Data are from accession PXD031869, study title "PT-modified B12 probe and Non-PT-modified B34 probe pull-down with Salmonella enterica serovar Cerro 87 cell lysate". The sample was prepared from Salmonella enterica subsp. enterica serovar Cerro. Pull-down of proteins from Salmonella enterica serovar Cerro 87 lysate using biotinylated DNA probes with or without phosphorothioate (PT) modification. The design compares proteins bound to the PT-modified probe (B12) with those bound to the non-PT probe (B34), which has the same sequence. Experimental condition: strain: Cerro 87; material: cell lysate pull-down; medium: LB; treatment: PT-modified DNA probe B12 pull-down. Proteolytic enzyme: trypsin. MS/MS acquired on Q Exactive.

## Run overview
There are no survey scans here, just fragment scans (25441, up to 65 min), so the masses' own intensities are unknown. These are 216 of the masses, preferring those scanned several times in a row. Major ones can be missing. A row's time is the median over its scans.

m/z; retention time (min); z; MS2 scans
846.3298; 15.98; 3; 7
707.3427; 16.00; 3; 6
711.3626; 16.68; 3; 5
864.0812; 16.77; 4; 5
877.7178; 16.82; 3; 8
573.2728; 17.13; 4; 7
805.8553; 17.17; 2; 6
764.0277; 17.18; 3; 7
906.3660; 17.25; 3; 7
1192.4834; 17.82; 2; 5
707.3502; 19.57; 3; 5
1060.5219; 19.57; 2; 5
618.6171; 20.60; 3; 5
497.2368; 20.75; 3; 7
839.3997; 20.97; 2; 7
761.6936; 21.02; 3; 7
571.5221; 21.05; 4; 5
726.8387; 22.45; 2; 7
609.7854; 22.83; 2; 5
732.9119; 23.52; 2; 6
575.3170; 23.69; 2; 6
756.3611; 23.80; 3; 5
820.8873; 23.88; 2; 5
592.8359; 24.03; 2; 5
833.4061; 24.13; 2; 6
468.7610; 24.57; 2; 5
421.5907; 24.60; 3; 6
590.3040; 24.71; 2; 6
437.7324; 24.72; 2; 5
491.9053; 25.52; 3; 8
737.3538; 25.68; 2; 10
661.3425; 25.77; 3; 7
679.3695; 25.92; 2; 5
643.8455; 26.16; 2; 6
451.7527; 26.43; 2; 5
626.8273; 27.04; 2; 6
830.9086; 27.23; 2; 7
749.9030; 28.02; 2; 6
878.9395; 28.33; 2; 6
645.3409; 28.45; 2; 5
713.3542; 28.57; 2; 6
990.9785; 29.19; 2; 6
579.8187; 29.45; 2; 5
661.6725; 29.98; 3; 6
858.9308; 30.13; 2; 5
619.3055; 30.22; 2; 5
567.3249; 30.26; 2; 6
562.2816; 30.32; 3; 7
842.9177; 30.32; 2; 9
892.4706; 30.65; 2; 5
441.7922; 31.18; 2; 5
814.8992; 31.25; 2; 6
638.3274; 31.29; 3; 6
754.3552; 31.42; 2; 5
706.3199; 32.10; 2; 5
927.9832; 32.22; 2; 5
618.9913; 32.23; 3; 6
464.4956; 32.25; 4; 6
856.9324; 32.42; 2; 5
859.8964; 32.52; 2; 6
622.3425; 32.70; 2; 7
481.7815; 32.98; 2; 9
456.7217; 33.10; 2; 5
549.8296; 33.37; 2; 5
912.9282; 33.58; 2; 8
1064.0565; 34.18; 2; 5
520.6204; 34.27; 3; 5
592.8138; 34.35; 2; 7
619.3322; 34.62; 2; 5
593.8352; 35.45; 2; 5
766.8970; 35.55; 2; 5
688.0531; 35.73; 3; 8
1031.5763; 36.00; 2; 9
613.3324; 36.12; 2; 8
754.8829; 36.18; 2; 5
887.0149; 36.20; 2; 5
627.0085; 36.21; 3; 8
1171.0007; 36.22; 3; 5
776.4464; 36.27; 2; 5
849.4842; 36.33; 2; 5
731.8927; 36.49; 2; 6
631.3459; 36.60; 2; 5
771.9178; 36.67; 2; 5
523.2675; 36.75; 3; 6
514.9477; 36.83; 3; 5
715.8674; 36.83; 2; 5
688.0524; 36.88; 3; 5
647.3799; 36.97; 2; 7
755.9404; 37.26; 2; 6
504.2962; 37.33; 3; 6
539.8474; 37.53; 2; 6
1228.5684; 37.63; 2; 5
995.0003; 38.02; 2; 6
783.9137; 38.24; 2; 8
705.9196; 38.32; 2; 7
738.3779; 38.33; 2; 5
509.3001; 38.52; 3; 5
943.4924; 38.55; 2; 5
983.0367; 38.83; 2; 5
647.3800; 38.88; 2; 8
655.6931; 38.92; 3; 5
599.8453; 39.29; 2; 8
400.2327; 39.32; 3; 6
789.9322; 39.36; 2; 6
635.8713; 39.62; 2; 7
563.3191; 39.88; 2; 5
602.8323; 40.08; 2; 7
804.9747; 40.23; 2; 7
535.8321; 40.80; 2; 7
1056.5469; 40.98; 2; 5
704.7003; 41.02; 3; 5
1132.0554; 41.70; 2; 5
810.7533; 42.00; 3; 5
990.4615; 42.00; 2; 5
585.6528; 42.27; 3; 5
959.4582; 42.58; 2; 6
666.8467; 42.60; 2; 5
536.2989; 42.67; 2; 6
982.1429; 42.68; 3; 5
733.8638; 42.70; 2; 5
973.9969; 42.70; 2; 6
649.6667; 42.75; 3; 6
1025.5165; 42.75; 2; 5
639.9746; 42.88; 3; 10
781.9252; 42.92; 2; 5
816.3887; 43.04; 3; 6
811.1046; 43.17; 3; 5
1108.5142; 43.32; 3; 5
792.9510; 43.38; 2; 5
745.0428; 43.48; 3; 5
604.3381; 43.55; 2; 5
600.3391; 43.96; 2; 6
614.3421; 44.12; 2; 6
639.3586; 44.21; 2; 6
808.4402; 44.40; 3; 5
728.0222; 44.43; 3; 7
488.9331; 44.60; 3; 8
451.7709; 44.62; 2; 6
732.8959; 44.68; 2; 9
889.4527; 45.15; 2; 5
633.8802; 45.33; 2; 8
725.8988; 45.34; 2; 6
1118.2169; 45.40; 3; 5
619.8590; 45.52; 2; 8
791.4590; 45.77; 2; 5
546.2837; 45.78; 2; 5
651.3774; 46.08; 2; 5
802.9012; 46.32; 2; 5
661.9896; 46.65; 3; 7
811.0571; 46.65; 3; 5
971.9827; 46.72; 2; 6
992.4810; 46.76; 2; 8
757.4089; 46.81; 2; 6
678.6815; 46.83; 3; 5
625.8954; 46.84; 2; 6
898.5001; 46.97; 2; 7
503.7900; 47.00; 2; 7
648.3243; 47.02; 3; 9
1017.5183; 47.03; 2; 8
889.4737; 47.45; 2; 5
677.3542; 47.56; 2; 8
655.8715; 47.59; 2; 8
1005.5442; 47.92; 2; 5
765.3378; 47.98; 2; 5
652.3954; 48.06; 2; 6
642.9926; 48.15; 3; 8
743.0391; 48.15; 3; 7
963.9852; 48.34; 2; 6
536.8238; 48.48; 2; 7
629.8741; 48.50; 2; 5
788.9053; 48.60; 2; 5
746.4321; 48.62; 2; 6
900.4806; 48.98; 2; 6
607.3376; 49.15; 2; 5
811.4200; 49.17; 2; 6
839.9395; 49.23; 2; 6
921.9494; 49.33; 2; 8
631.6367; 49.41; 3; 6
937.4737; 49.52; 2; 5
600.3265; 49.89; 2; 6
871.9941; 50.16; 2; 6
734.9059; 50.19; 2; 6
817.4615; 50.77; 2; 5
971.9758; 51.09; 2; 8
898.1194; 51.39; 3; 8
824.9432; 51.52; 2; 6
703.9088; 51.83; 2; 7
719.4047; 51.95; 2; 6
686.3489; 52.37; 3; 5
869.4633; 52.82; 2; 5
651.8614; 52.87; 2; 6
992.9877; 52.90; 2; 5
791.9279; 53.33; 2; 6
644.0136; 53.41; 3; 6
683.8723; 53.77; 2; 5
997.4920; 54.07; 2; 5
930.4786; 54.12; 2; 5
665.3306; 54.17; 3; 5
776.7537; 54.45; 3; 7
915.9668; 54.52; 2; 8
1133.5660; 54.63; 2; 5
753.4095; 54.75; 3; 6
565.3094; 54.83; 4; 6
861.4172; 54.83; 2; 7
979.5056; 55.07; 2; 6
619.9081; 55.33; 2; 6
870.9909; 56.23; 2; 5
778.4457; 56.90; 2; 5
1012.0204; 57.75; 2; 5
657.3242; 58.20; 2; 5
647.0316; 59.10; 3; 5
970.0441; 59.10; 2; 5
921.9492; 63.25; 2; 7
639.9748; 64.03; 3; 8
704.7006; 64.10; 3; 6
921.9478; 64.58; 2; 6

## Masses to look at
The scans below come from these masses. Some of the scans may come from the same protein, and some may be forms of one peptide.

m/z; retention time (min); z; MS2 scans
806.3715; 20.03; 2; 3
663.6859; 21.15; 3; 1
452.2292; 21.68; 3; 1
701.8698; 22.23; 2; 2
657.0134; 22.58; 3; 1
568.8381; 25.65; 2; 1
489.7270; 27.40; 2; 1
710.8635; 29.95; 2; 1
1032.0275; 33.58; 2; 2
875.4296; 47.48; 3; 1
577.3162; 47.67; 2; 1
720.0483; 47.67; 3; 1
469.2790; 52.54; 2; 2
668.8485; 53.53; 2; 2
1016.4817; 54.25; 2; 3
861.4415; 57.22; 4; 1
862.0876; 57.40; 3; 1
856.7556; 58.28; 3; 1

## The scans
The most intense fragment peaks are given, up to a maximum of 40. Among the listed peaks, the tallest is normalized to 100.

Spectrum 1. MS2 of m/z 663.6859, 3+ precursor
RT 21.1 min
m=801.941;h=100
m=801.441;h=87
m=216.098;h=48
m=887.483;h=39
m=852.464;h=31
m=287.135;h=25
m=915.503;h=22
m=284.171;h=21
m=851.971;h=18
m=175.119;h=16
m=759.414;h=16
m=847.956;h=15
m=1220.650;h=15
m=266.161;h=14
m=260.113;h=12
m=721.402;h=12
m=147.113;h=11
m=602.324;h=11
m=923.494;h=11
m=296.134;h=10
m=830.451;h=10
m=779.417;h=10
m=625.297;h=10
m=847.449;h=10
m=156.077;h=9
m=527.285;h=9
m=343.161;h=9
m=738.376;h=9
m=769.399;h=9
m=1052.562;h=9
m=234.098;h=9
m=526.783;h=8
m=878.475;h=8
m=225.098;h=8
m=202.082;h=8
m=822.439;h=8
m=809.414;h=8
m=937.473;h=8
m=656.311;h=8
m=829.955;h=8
Top hit: GTHSELLAQHGVYAQLHK
Conf.: 0.90
Peak labels: 147.113 -> y1, 266.161 -> y2-18, 284.171 -> y2, 296.134 -> b3, 526.783 -> y9^2, 527.285 -> y9^2 isotope, 625.297 -> b6, 738.376 -> b7, 759.414 -> y6, 809.414 -> b8, 847.449 -> y15^2, 847.956 -> y15^2 isotope, 915.503 -> y8, 937.473 -> b9, 1052.562 -> y9

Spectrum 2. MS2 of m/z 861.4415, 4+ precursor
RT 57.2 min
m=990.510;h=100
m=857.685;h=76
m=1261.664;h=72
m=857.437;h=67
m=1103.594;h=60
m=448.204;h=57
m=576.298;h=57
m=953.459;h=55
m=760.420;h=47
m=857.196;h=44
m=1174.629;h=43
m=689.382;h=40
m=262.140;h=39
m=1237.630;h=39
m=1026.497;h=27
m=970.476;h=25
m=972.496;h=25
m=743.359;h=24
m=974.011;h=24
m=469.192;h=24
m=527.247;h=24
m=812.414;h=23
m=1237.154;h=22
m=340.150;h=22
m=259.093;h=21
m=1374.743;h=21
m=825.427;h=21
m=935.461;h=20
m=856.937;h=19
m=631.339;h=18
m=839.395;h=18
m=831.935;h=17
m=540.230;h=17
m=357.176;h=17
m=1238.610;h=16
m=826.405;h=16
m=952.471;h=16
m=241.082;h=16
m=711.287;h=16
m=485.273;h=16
Top hit: not identified

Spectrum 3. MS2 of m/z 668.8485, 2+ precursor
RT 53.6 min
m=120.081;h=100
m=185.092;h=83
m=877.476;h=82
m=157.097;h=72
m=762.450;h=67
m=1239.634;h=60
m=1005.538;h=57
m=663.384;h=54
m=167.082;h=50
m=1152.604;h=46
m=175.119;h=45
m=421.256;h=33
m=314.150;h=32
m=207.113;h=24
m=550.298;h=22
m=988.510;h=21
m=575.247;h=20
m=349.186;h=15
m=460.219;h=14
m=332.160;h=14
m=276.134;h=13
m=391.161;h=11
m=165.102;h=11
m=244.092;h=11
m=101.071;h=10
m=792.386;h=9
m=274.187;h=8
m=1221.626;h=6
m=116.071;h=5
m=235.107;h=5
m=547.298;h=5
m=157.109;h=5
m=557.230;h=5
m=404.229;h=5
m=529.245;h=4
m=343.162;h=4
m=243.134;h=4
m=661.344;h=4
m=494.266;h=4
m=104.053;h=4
Top hit: unassigned

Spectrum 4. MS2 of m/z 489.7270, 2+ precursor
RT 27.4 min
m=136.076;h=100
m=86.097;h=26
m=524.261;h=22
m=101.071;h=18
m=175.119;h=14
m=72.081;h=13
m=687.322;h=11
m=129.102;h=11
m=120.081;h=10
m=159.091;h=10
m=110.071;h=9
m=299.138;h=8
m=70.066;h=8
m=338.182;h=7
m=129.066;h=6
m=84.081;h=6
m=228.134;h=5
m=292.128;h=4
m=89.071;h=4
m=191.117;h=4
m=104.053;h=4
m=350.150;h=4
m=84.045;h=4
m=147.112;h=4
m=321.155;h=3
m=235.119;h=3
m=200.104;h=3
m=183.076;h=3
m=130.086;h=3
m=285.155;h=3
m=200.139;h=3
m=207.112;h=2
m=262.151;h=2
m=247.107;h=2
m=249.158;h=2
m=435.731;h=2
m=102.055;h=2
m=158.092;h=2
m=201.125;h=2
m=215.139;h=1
Top hit: GAYYWYR
Conf.: 0.98
Peak labels: 101.071 -> a2, 129.066 -> b2, 136.076 -> Y immonium, 158.092 -> y1-17, 159.091 -> W immonium, 175.119 -> y1, 292.128 -> b3, 321.155 -> y2-17, 338.182 -> y2, 350.150 -> internal-YW, 524.261 -> y3, 687.322 -> y4

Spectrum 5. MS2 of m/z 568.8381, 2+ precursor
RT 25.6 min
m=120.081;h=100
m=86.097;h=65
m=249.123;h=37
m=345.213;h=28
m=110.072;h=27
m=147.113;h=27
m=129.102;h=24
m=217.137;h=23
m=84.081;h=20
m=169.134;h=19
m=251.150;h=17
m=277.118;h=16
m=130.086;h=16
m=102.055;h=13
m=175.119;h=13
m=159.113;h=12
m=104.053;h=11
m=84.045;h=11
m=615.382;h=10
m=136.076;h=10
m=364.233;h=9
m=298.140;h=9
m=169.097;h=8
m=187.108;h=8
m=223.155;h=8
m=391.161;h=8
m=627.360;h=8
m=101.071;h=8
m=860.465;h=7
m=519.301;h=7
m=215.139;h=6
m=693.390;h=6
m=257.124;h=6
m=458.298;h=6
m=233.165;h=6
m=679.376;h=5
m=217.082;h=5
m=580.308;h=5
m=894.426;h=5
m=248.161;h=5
Top hit: VSELLHIPTK
Conf.: 0.99
Peak labels: 84.045 -> E-18 immonium, 84.081 -> K-17 immonium, 86.097 -> L/I immonium, 102.055 -> E immonium, 110.072 -> H immonium, 129.102 -> y1-18, 130.086 -> y1-17, 147.113 -> y1, 159.113 -> a2, 169.097 -> b2-18, 187.108 -> b2, 248.161 -> y2, 298.140 -> b3-18, 345.213 -> y3, 364.233 -> internal-LLH, 458.298 -> y4, 519.301 -> y9^2, 679.376 -> b6

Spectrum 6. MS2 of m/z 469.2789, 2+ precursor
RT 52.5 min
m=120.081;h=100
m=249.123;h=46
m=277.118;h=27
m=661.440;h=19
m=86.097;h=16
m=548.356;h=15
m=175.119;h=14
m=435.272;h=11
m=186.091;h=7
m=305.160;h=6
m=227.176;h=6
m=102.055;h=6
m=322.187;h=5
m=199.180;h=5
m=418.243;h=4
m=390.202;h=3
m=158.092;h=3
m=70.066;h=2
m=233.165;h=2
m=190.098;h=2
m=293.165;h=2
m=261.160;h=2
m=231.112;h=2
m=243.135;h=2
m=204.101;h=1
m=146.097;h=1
Top hit: FELLLFR
Conf.: 0.99
Peak labels: 86.097 -> L/I immonium, 102.055 -> E immonium, 120.081 -> F immonium, 158.092 -> y1-17, 175.119 -> y1, 199.180 -> internal-LL-28, 227.176 -> internal-LL, 233.165 -> internal-LF-28, 243.135 -> internal-EL, 249.123 -> a2, 261.160 -> internal-LF, 277.118 -> b2, 305.160 -> y2-17, 322.187 -> y2, 390.202 -> b3, 418.243 -> y3-17, 435.272 -> y3, 548.356 -> y4, 661.440 -> y5

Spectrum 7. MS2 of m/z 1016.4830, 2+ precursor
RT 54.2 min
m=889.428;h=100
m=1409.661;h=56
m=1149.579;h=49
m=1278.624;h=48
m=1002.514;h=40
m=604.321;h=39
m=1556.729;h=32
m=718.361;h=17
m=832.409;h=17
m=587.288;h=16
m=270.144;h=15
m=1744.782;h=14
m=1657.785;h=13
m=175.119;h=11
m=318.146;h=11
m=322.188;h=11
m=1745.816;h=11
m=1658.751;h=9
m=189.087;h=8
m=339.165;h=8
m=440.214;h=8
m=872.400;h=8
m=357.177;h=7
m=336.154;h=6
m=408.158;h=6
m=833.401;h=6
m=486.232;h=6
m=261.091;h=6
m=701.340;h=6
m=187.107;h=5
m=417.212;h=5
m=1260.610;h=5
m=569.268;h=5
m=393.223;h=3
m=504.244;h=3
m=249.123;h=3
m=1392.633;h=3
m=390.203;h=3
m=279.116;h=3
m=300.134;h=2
Top hit: TSVSTFMEFIGNNPNAFR
Conf.: 0.99
Peak labels: 175.119 -> y1, 187.107 -> internal-SV, 189.087 -> b2, 249.123 -> internal-TF, 261.091 -> internal-ME, 270.144 -> b3-18, 279.116 -> internal-FM, 318.146 -> internal-STF-18, 322.188 -> y2, 336.154 -> internal-STF, 357.177 -> b4-18, 390.203 -> internal-EFI, 393.223 -> y3, 408.158 -> internal-FME, 587.288 -> y5-17, 604.321 -> y5, 701.340 -> y6-17, 718.361 -> y6, 832.409 -> y7, 872.400 -> y8-17, 889.428 -> y8, 1002.514 -> y9, 1149.579 -> y10, 1260.610 -> y11-18, 1278.624 -> y11, 1392.633 -> y12-17, 1409.661 -> y12, 1556.729 -> y13, 1657.785 -> y14

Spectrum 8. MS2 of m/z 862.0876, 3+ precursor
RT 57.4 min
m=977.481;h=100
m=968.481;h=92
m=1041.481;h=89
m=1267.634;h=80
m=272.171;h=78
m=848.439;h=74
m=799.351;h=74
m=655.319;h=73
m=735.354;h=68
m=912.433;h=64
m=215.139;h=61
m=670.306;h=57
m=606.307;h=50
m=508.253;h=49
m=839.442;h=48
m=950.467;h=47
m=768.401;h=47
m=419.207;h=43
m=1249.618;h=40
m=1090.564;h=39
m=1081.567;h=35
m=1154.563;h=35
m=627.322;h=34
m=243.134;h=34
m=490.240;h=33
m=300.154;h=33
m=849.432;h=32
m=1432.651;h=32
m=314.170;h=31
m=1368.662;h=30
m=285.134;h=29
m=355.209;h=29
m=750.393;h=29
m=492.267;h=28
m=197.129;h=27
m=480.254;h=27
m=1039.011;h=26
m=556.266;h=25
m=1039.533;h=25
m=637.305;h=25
Top hit: EIQHFIAELADYLELENHM[Oxidation]PR
Conf.: 0.99
Peak labels: 215.139 -> a2, 243.134 -> b2, 272.171 -> y2, 285.134 -> internal-HF, 300.154 -> internal-LAD, 314.170 -> internal-IAE, 355.209 -> y3-64, 419.207 -> y3, 480.254 -> a4, 490.240 -> b4-18, 492.267 -> y4-64, 508.253 -> b4, 556.266 -> y4, 606.307 -> y5-64, 627.322 -> a5, 637.305 -> b5-18, 655.319 -> b5, 670.306 -> y5, 735.354 -> y6-64, 750.393 -> b6-18, 768.401 -> b6, 799.351 -> y6, 839.442 -> b7, 848.439 -> y7-64, 912.433 -> y7, 950.467 -> b8-18, 968.481 -> b8, 977.481 -> y8-64, 1039.011 -> y17^2, 1041.481 -> y8, 1081.567 -> b9, 1090.564 -> y9-64, 1154.563 -> y9, 1249.618 -> b11-18, 1267.634 -> b11, 1368.662 -> y11-64, 1432.651 -> y11

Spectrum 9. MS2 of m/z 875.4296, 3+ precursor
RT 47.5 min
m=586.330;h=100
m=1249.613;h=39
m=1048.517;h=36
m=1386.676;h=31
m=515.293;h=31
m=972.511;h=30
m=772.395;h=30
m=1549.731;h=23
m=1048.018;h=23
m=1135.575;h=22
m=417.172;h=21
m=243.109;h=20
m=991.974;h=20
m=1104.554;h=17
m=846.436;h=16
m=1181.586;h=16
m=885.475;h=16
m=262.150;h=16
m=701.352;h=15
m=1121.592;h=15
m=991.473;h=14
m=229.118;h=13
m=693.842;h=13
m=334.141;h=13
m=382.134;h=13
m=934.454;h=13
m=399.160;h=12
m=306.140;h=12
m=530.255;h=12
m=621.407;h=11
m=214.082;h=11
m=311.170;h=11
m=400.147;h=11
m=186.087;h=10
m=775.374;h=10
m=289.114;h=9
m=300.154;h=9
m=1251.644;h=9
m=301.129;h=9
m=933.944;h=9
Top hit: no confident match

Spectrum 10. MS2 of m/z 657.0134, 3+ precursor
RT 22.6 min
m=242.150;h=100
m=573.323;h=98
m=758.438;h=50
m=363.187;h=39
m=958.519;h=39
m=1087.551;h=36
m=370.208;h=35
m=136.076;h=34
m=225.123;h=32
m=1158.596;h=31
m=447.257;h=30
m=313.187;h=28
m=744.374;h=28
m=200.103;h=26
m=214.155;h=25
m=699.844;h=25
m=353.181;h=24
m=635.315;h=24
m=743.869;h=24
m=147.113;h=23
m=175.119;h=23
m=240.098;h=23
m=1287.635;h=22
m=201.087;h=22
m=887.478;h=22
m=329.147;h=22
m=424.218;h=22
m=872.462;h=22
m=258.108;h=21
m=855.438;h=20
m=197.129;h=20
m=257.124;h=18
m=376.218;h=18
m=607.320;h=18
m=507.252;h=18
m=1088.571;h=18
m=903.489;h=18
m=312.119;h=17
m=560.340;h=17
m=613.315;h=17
Top hit: IQQLAQEAEAEGKPISEK
Conf.: 0.99
Peak labels: 147.113 -> y1, 200.103 -> internal-AQ, 201.087 -> internal-EA, 214.155 -> a2, 225.123 -> b2-17, 240.098 -> internal-QE-18, 242.150 -> b2, 257.124 -> internal-QQ, 258.108 -> internal-QE, 313.187 -> internal-QLA, 329.147 -> internal-AQE, 353.181 -> b3-17, 363.187 -> y3, 370.208 -> b3, 573.323 -> y5, 635.315 -> y12-18^2, 699.844 -> y13-17^2, 743.869 -> y14^2, 744.374 -> y14^2 isotope, 758.438 -> y7, 855.438 -> y16-18^2, 887.478 -> y8, 958.519 -> y9, 1087.551 -> y10, 1158.596 -> y11, 1287.635 -> y12

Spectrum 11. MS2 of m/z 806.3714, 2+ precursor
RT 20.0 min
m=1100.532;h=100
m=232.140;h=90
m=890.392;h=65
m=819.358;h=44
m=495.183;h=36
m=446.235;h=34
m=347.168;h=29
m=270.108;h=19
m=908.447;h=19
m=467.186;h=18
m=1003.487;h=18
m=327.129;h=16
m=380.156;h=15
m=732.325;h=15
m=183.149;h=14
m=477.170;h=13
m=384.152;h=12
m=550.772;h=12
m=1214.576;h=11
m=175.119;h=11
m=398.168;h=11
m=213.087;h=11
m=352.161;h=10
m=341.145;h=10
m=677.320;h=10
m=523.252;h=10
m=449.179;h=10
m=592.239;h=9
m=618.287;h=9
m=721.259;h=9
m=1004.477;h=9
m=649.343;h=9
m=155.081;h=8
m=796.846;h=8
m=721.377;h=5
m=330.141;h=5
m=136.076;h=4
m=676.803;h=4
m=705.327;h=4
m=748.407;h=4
Top hit: unidentified

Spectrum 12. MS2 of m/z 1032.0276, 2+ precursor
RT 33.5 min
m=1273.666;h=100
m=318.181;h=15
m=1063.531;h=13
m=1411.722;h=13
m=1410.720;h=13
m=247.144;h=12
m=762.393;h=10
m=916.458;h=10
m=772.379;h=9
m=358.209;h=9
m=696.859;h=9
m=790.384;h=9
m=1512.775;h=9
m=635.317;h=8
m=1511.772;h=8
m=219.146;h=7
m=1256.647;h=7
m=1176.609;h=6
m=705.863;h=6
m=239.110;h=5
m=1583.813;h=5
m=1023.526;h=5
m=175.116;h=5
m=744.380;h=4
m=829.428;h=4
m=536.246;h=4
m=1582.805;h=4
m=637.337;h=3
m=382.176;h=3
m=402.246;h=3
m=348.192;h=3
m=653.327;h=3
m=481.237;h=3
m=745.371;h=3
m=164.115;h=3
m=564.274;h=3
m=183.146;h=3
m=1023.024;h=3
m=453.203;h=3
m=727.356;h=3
Top hit: VFAYATHPIFSGNAANNLR
Conf.: 0.99
Peak labels: 175.116 -> y1, 219.146 -> a2, 247.144 -> b2, 318.181 -> b3, 348.192 -> internal-IFS, 382.176 -> internal-FAY, 402.246 -> y3, 481.237 -> b4, 635.317 -> b6-18, 637.337 -> y12^2, 653.327 -> b6, 696.859 -> y13-18^2, 705.863 -> y13^2, 762.393 -> a7, 772.379 -> b7-18, 790.384 -> b7, 829.428 -> y8, 916.458 -> y9, 1023.024 -> prec-18^2, 1023.526 -> prec-17^2, 1063.531 -> y10, 1176.609 -> y11, 1256.647 -> y12-17, 1273.666 -> y12, 1410.720 -> y13, 1411.722 -> y13 isotope, 1511.772 -> y14, 1512.775 -> y14 isotope, 1582.805 -> y15, 1583.813 -> y15 isotope

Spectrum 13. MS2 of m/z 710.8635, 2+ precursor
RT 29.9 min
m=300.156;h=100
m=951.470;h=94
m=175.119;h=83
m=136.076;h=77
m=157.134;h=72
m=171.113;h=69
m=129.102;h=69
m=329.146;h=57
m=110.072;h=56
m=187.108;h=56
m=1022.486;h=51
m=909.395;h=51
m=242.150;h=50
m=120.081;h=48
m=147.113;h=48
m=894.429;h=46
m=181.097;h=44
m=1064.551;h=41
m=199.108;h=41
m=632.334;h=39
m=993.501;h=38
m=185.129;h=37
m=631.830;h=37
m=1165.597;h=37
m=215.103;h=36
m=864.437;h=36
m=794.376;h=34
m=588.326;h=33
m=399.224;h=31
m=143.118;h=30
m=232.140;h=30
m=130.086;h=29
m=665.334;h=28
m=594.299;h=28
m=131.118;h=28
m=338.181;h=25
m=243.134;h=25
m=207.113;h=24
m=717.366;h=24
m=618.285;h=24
Top hit: ASPTLSFEHIYR
Conf.: 0.99
Peak labels: 110.072 -> H immonium, 120.081 -> F immonium, 136.076 -> Y immonium, 175.119 -> y1, 338.181 -> y2, 399.224 -> internal-SPTL, 588.326 -> y4, 631.830 -> y10^2, 632.334 -> y10^2 isotope, 717.366 -> y5, 864.437 -> y6, 951.470 -> y7, 1064.551 -> y8, 1165.597 -> y9

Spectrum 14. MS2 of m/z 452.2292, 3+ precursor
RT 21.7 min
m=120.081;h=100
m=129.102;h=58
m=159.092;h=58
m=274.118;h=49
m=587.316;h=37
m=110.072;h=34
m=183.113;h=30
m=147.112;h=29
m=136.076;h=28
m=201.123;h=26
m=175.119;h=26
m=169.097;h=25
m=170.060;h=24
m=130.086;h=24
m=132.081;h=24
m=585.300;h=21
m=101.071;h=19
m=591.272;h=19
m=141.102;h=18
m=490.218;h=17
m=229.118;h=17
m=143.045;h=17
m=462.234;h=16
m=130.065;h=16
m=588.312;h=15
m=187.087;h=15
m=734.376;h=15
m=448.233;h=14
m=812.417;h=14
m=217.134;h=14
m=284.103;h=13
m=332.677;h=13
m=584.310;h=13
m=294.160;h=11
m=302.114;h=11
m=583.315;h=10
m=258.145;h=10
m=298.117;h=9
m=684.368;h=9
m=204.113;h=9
Top hit: LDWQQVHTAEK
Conf.: 0.99
Peak labels: 101.071 -> Q immonium, 110.072 -> H immonium, 129.102 -> y1-18, 130.086 -> y1-17, 147.112 -> y1, 159.092 -> W immonium, 201.123 -> a2, 229.118 -> b2, 258.145 -> y2-18, 448.233 -> y4, 462.234 -> y8-17^2, 585.300 -> y5, 684.368 -> y6, 812.417 -> y7

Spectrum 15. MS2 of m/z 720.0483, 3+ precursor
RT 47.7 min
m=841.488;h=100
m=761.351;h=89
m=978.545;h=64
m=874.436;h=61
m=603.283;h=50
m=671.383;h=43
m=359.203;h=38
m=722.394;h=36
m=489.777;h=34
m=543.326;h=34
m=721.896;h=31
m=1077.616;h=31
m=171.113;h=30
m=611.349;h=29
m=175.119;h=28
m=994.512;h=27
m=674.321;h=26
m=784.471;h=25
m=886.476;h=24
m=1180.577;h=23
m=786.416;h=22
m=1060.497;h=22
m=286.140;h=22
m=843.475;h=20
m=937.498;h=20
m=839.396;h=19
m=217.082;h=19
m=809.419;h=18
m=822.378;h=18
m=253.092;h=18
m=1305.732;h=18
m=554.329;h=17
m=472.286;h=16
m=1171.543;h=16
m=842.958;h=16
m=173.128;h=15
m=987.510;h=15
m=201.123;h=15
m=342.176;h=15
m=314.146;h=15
Top hit: GLDTSIEHDIVHGLQALPSR
Conf.: 0.99
Peak labels: 171.113 -> b2, 173.128 -> internal-SI-28, 175.119 -> y1, 201.123 -> internal-SI, 217.082 -> internal-DT, 253.092 -> internal-HD, 286.140 -> b3, 342.176 -> y3-17, 359.203 -> y3, 472.286 -> y4, 489.777 -> y9^2, 543.326 -> y5, 671.383 -> y6, 721.896 -> y13^2, 722.394 -> y13^2 isotope, 784.471 -> y7, 786.416 -> y14^2, 841.488 -> y8, 842.958 -> y15^2, 886.476 -> y16^2, 978.545 -> y9, 994.512 -> y18^2, 1077.616 -> y10, 1180.577 -> b11, 1305.732 -> y12

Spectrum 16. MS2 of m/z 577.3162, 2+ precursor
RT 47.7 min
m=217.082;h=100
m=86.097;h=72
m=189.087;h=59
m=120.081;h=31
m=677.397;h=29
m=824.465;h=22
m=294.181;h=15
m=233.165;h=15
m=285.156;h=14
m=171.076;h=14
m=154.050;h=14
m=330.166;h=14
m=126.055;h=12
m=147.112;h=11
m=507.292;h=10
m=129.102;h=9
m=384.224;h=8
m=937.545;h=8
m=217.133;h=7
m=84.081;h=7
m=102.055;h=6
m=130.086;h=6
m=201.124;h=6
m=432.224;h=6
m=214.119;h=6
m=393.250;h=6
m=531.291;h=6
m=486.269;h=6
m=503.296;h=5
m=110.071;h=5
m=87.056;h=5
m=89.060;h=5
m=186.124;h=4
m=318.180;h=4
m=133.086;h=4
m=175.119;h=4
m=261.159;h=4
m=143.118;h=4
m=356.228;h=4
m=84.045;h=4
Top hit: SELFGINVFK
Conf.: 0.99
Peak labels: 84.045 -> E-18 immonium, 84.081 -> K-17 immonium, 86.097 -> L/I immonium, 87.056 -> N immonium, 102.055 -> E immonium, 120.081 -> F immonium, 129.102 -> y1-18, 130.086 -> y1-17, 147.112 -> y1, 186.124 -> internal-NV-28, 189.087 -> a2, 214.119 -> internal-NV, 217.082 -> b2, 233.165 -> internal-LF-28, 261.159 -> internal-LF, 285.156 -> internal-GIN, 294.181 -> y2, 318.180 -> internal-LFG, 330.166 -> b3, 384.224 -> internal-GINV, 393.250 -> y3, 432.224 -> internal-FGIN, 507.292 -> y4, 677.397 -> y6, 824.465 -> y7, 937.545 -> y8

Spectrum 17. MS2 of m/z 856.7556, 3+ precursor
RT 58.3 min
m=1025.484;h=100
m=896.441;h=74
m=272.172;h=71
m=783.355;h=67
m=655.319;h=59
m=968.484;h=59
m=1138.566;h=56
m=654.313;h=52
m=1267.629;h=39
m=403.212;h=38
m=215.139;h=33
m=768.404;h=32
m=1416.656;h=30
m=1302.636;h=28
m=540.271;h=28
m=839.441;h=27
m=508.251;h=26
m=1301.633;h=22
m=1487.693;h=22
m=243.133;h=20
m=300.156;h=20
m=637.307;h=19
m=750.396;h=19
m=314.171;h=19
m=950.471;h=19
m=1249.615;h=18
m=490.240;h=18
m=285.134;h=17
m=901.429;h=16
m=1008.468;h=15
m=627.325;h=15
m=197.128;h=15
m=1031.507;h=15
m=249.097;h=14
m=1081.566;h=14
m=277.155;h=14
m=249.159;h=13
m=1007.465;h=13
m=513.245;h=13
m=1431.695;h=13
Compared with scan 8, the neutral mass is about 16.00 Da lighter. Shared peaks include scan 8's b4, b5, b6, b7, b8, b9, b11 and y2. Moved by the same mass: scan 8's y3 to 403.212, y4 to 540.271, y5 to 654.313, y6 to 783.355, y7 to 896.441.
Top hit: EIQHFIAELADYLELENHMPR
Conf.: 0.99
Peak labels: 215.139 -> a2, 243.133 -> b2, 249.159 -> internal-YL-28, 272.172 -> y2, 277.155 -> internal-YL, 285.134 -> internal-HF, 300.156 -> internal-LAD, 314.171 -> internal-IAE, 403.212 -> y3, 490.240 -> b4-18, 508.251 -> b4, 513.245 -> y8^2, 540.271 -> y4, 627.325 -> a5, 637.307 -> b5-18, 654.313 -> y5, 655.319 -> b5, 750.396 -> b6-18, 768.404 -> b6, 783.355 -> y6, 839.441 -> b7, 896.441 -> y7, 950.471 -> b8-18, 968.484 -> b8, 1007.465 -> y8-18, 1008.468 -> y8-18 isotope, 1025.484 -> y8, 1081.566 -> b9, 1138.566 -> y9, 1249.615 -> b11-18, 1267.629 -> b11, 1301.633 -> y10, 1302.636 -> y10 isotope, 1416.656 -> y11, 1487.693 -> y12

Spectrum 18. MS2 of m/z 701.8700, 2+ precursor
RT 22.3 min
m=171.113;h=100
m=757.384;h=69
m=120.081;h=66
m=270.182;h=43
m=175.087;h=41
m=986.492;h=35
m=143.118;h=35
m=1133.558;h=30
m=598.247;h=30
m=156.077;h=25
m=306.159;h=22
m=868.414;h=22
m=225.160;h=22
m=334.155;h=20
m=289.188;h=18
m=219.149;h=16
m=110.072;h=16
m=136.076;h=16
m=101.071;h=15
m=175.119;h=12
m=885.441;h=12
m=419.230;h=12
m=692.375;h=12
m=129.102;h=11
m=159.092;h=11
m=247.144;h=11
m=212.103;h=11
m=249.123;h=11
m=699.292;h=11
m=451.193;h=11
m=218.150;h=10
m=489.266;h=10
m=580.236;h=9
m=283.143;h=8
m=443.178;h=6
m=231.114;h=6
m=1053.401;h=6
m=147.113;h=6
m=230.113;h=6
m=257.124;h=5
Top hit: VAVFTQGPNAEAAK
Conf.: 0.99
Peak labels: 101.071 -> Q immonium, 120.081 -> F immonium, 129.102 -> y1-18, 143.118 -> a2, 147.113 -> y1, 171.113 -> b2, 212.103 -> internal-PN, 218.150 -> y2, 219.149 -> internal-VF-28, 230.113 -> internal-TQ, 231.114 -> internal-FT-18, 247.144 -> internal-VF, 249.123 -> internal-FT, 270.182 -> b3, 283.143 -> internal-QGP, 289.188 -> y3, 419.230 -> internal-AVFT, 489.266 -> y5, 757.384 -> y8, 868.414 -> y9-17, 885.441 -> y9, 986.492 -> y10, 1133.558 -> y11

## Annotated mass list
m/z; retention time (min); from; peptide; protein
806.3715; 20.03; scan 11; unlabelled; -
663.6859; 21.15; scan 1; GTHSELLAQHGVYAQLHK; msbA
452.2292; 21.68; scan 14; LDWQQVHTAEK; Chemotaxis protein CheV (A0A600K2F1)
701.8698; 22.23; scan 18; VAVFTQGPNAEAAK; rplA
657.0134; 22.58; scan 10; IQQLAQEAEAEGKPISEK; Chemotaxis protein CheV (A0A600K2F1)
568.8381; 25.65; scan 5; VSELLHIPTK; lpxT
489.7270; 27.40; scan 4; GAYYWYR; fabR
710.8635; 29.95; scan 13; ASPTLSFEHIYR; lpxT
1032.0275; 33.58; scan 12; VFAYATHPIFSGNAANNLR; prs
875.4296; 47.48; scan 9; unlabelled; -
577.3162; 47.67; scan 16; SELFGINVFK; Chemotaxis protein CheV (A0A600K2F1)
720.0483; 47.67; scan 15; GLDTSIEHDIVHGLQALPSR; glmS
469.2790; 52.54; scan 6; FELLLFR; Chemotaxis protein CheV (A0A600K2F1)
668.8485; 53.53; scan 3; unlabelled; -
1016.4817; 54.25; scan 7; TSVSTFMEFIGNNPNAFR; fabR
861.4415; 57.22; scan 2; unlabelled; -
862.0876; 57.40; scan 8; EIQHFIAELADYLELENHM[Oxidation]PR; fabR
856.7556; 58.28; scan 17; EIQHFIAELADYLELENHMPR; fabR

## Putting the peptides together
- Scans 4, 7, 8 and 17: 3 peptides of HTH-type transcriptional repressor FabR (fabR, Q7CPB8). These scans cover residues 90-107, 127-147 and 193-199 of its 210 residues.
- Scans 5 and 13: 2 peptides of Lipid A 1-diphosphate synthase (lpxT, A0A2T9Q5I6). These scans cover residues 120-141 of its 239 residues.
- Scans 6, 10, 14 and 16: 4 peptides of Chemotaxis protein CheV (C3N96_09820, A0A600K2F1). These scans cover residues 20-26, 36-45, 119-129 and 226-243 of its 334 residues.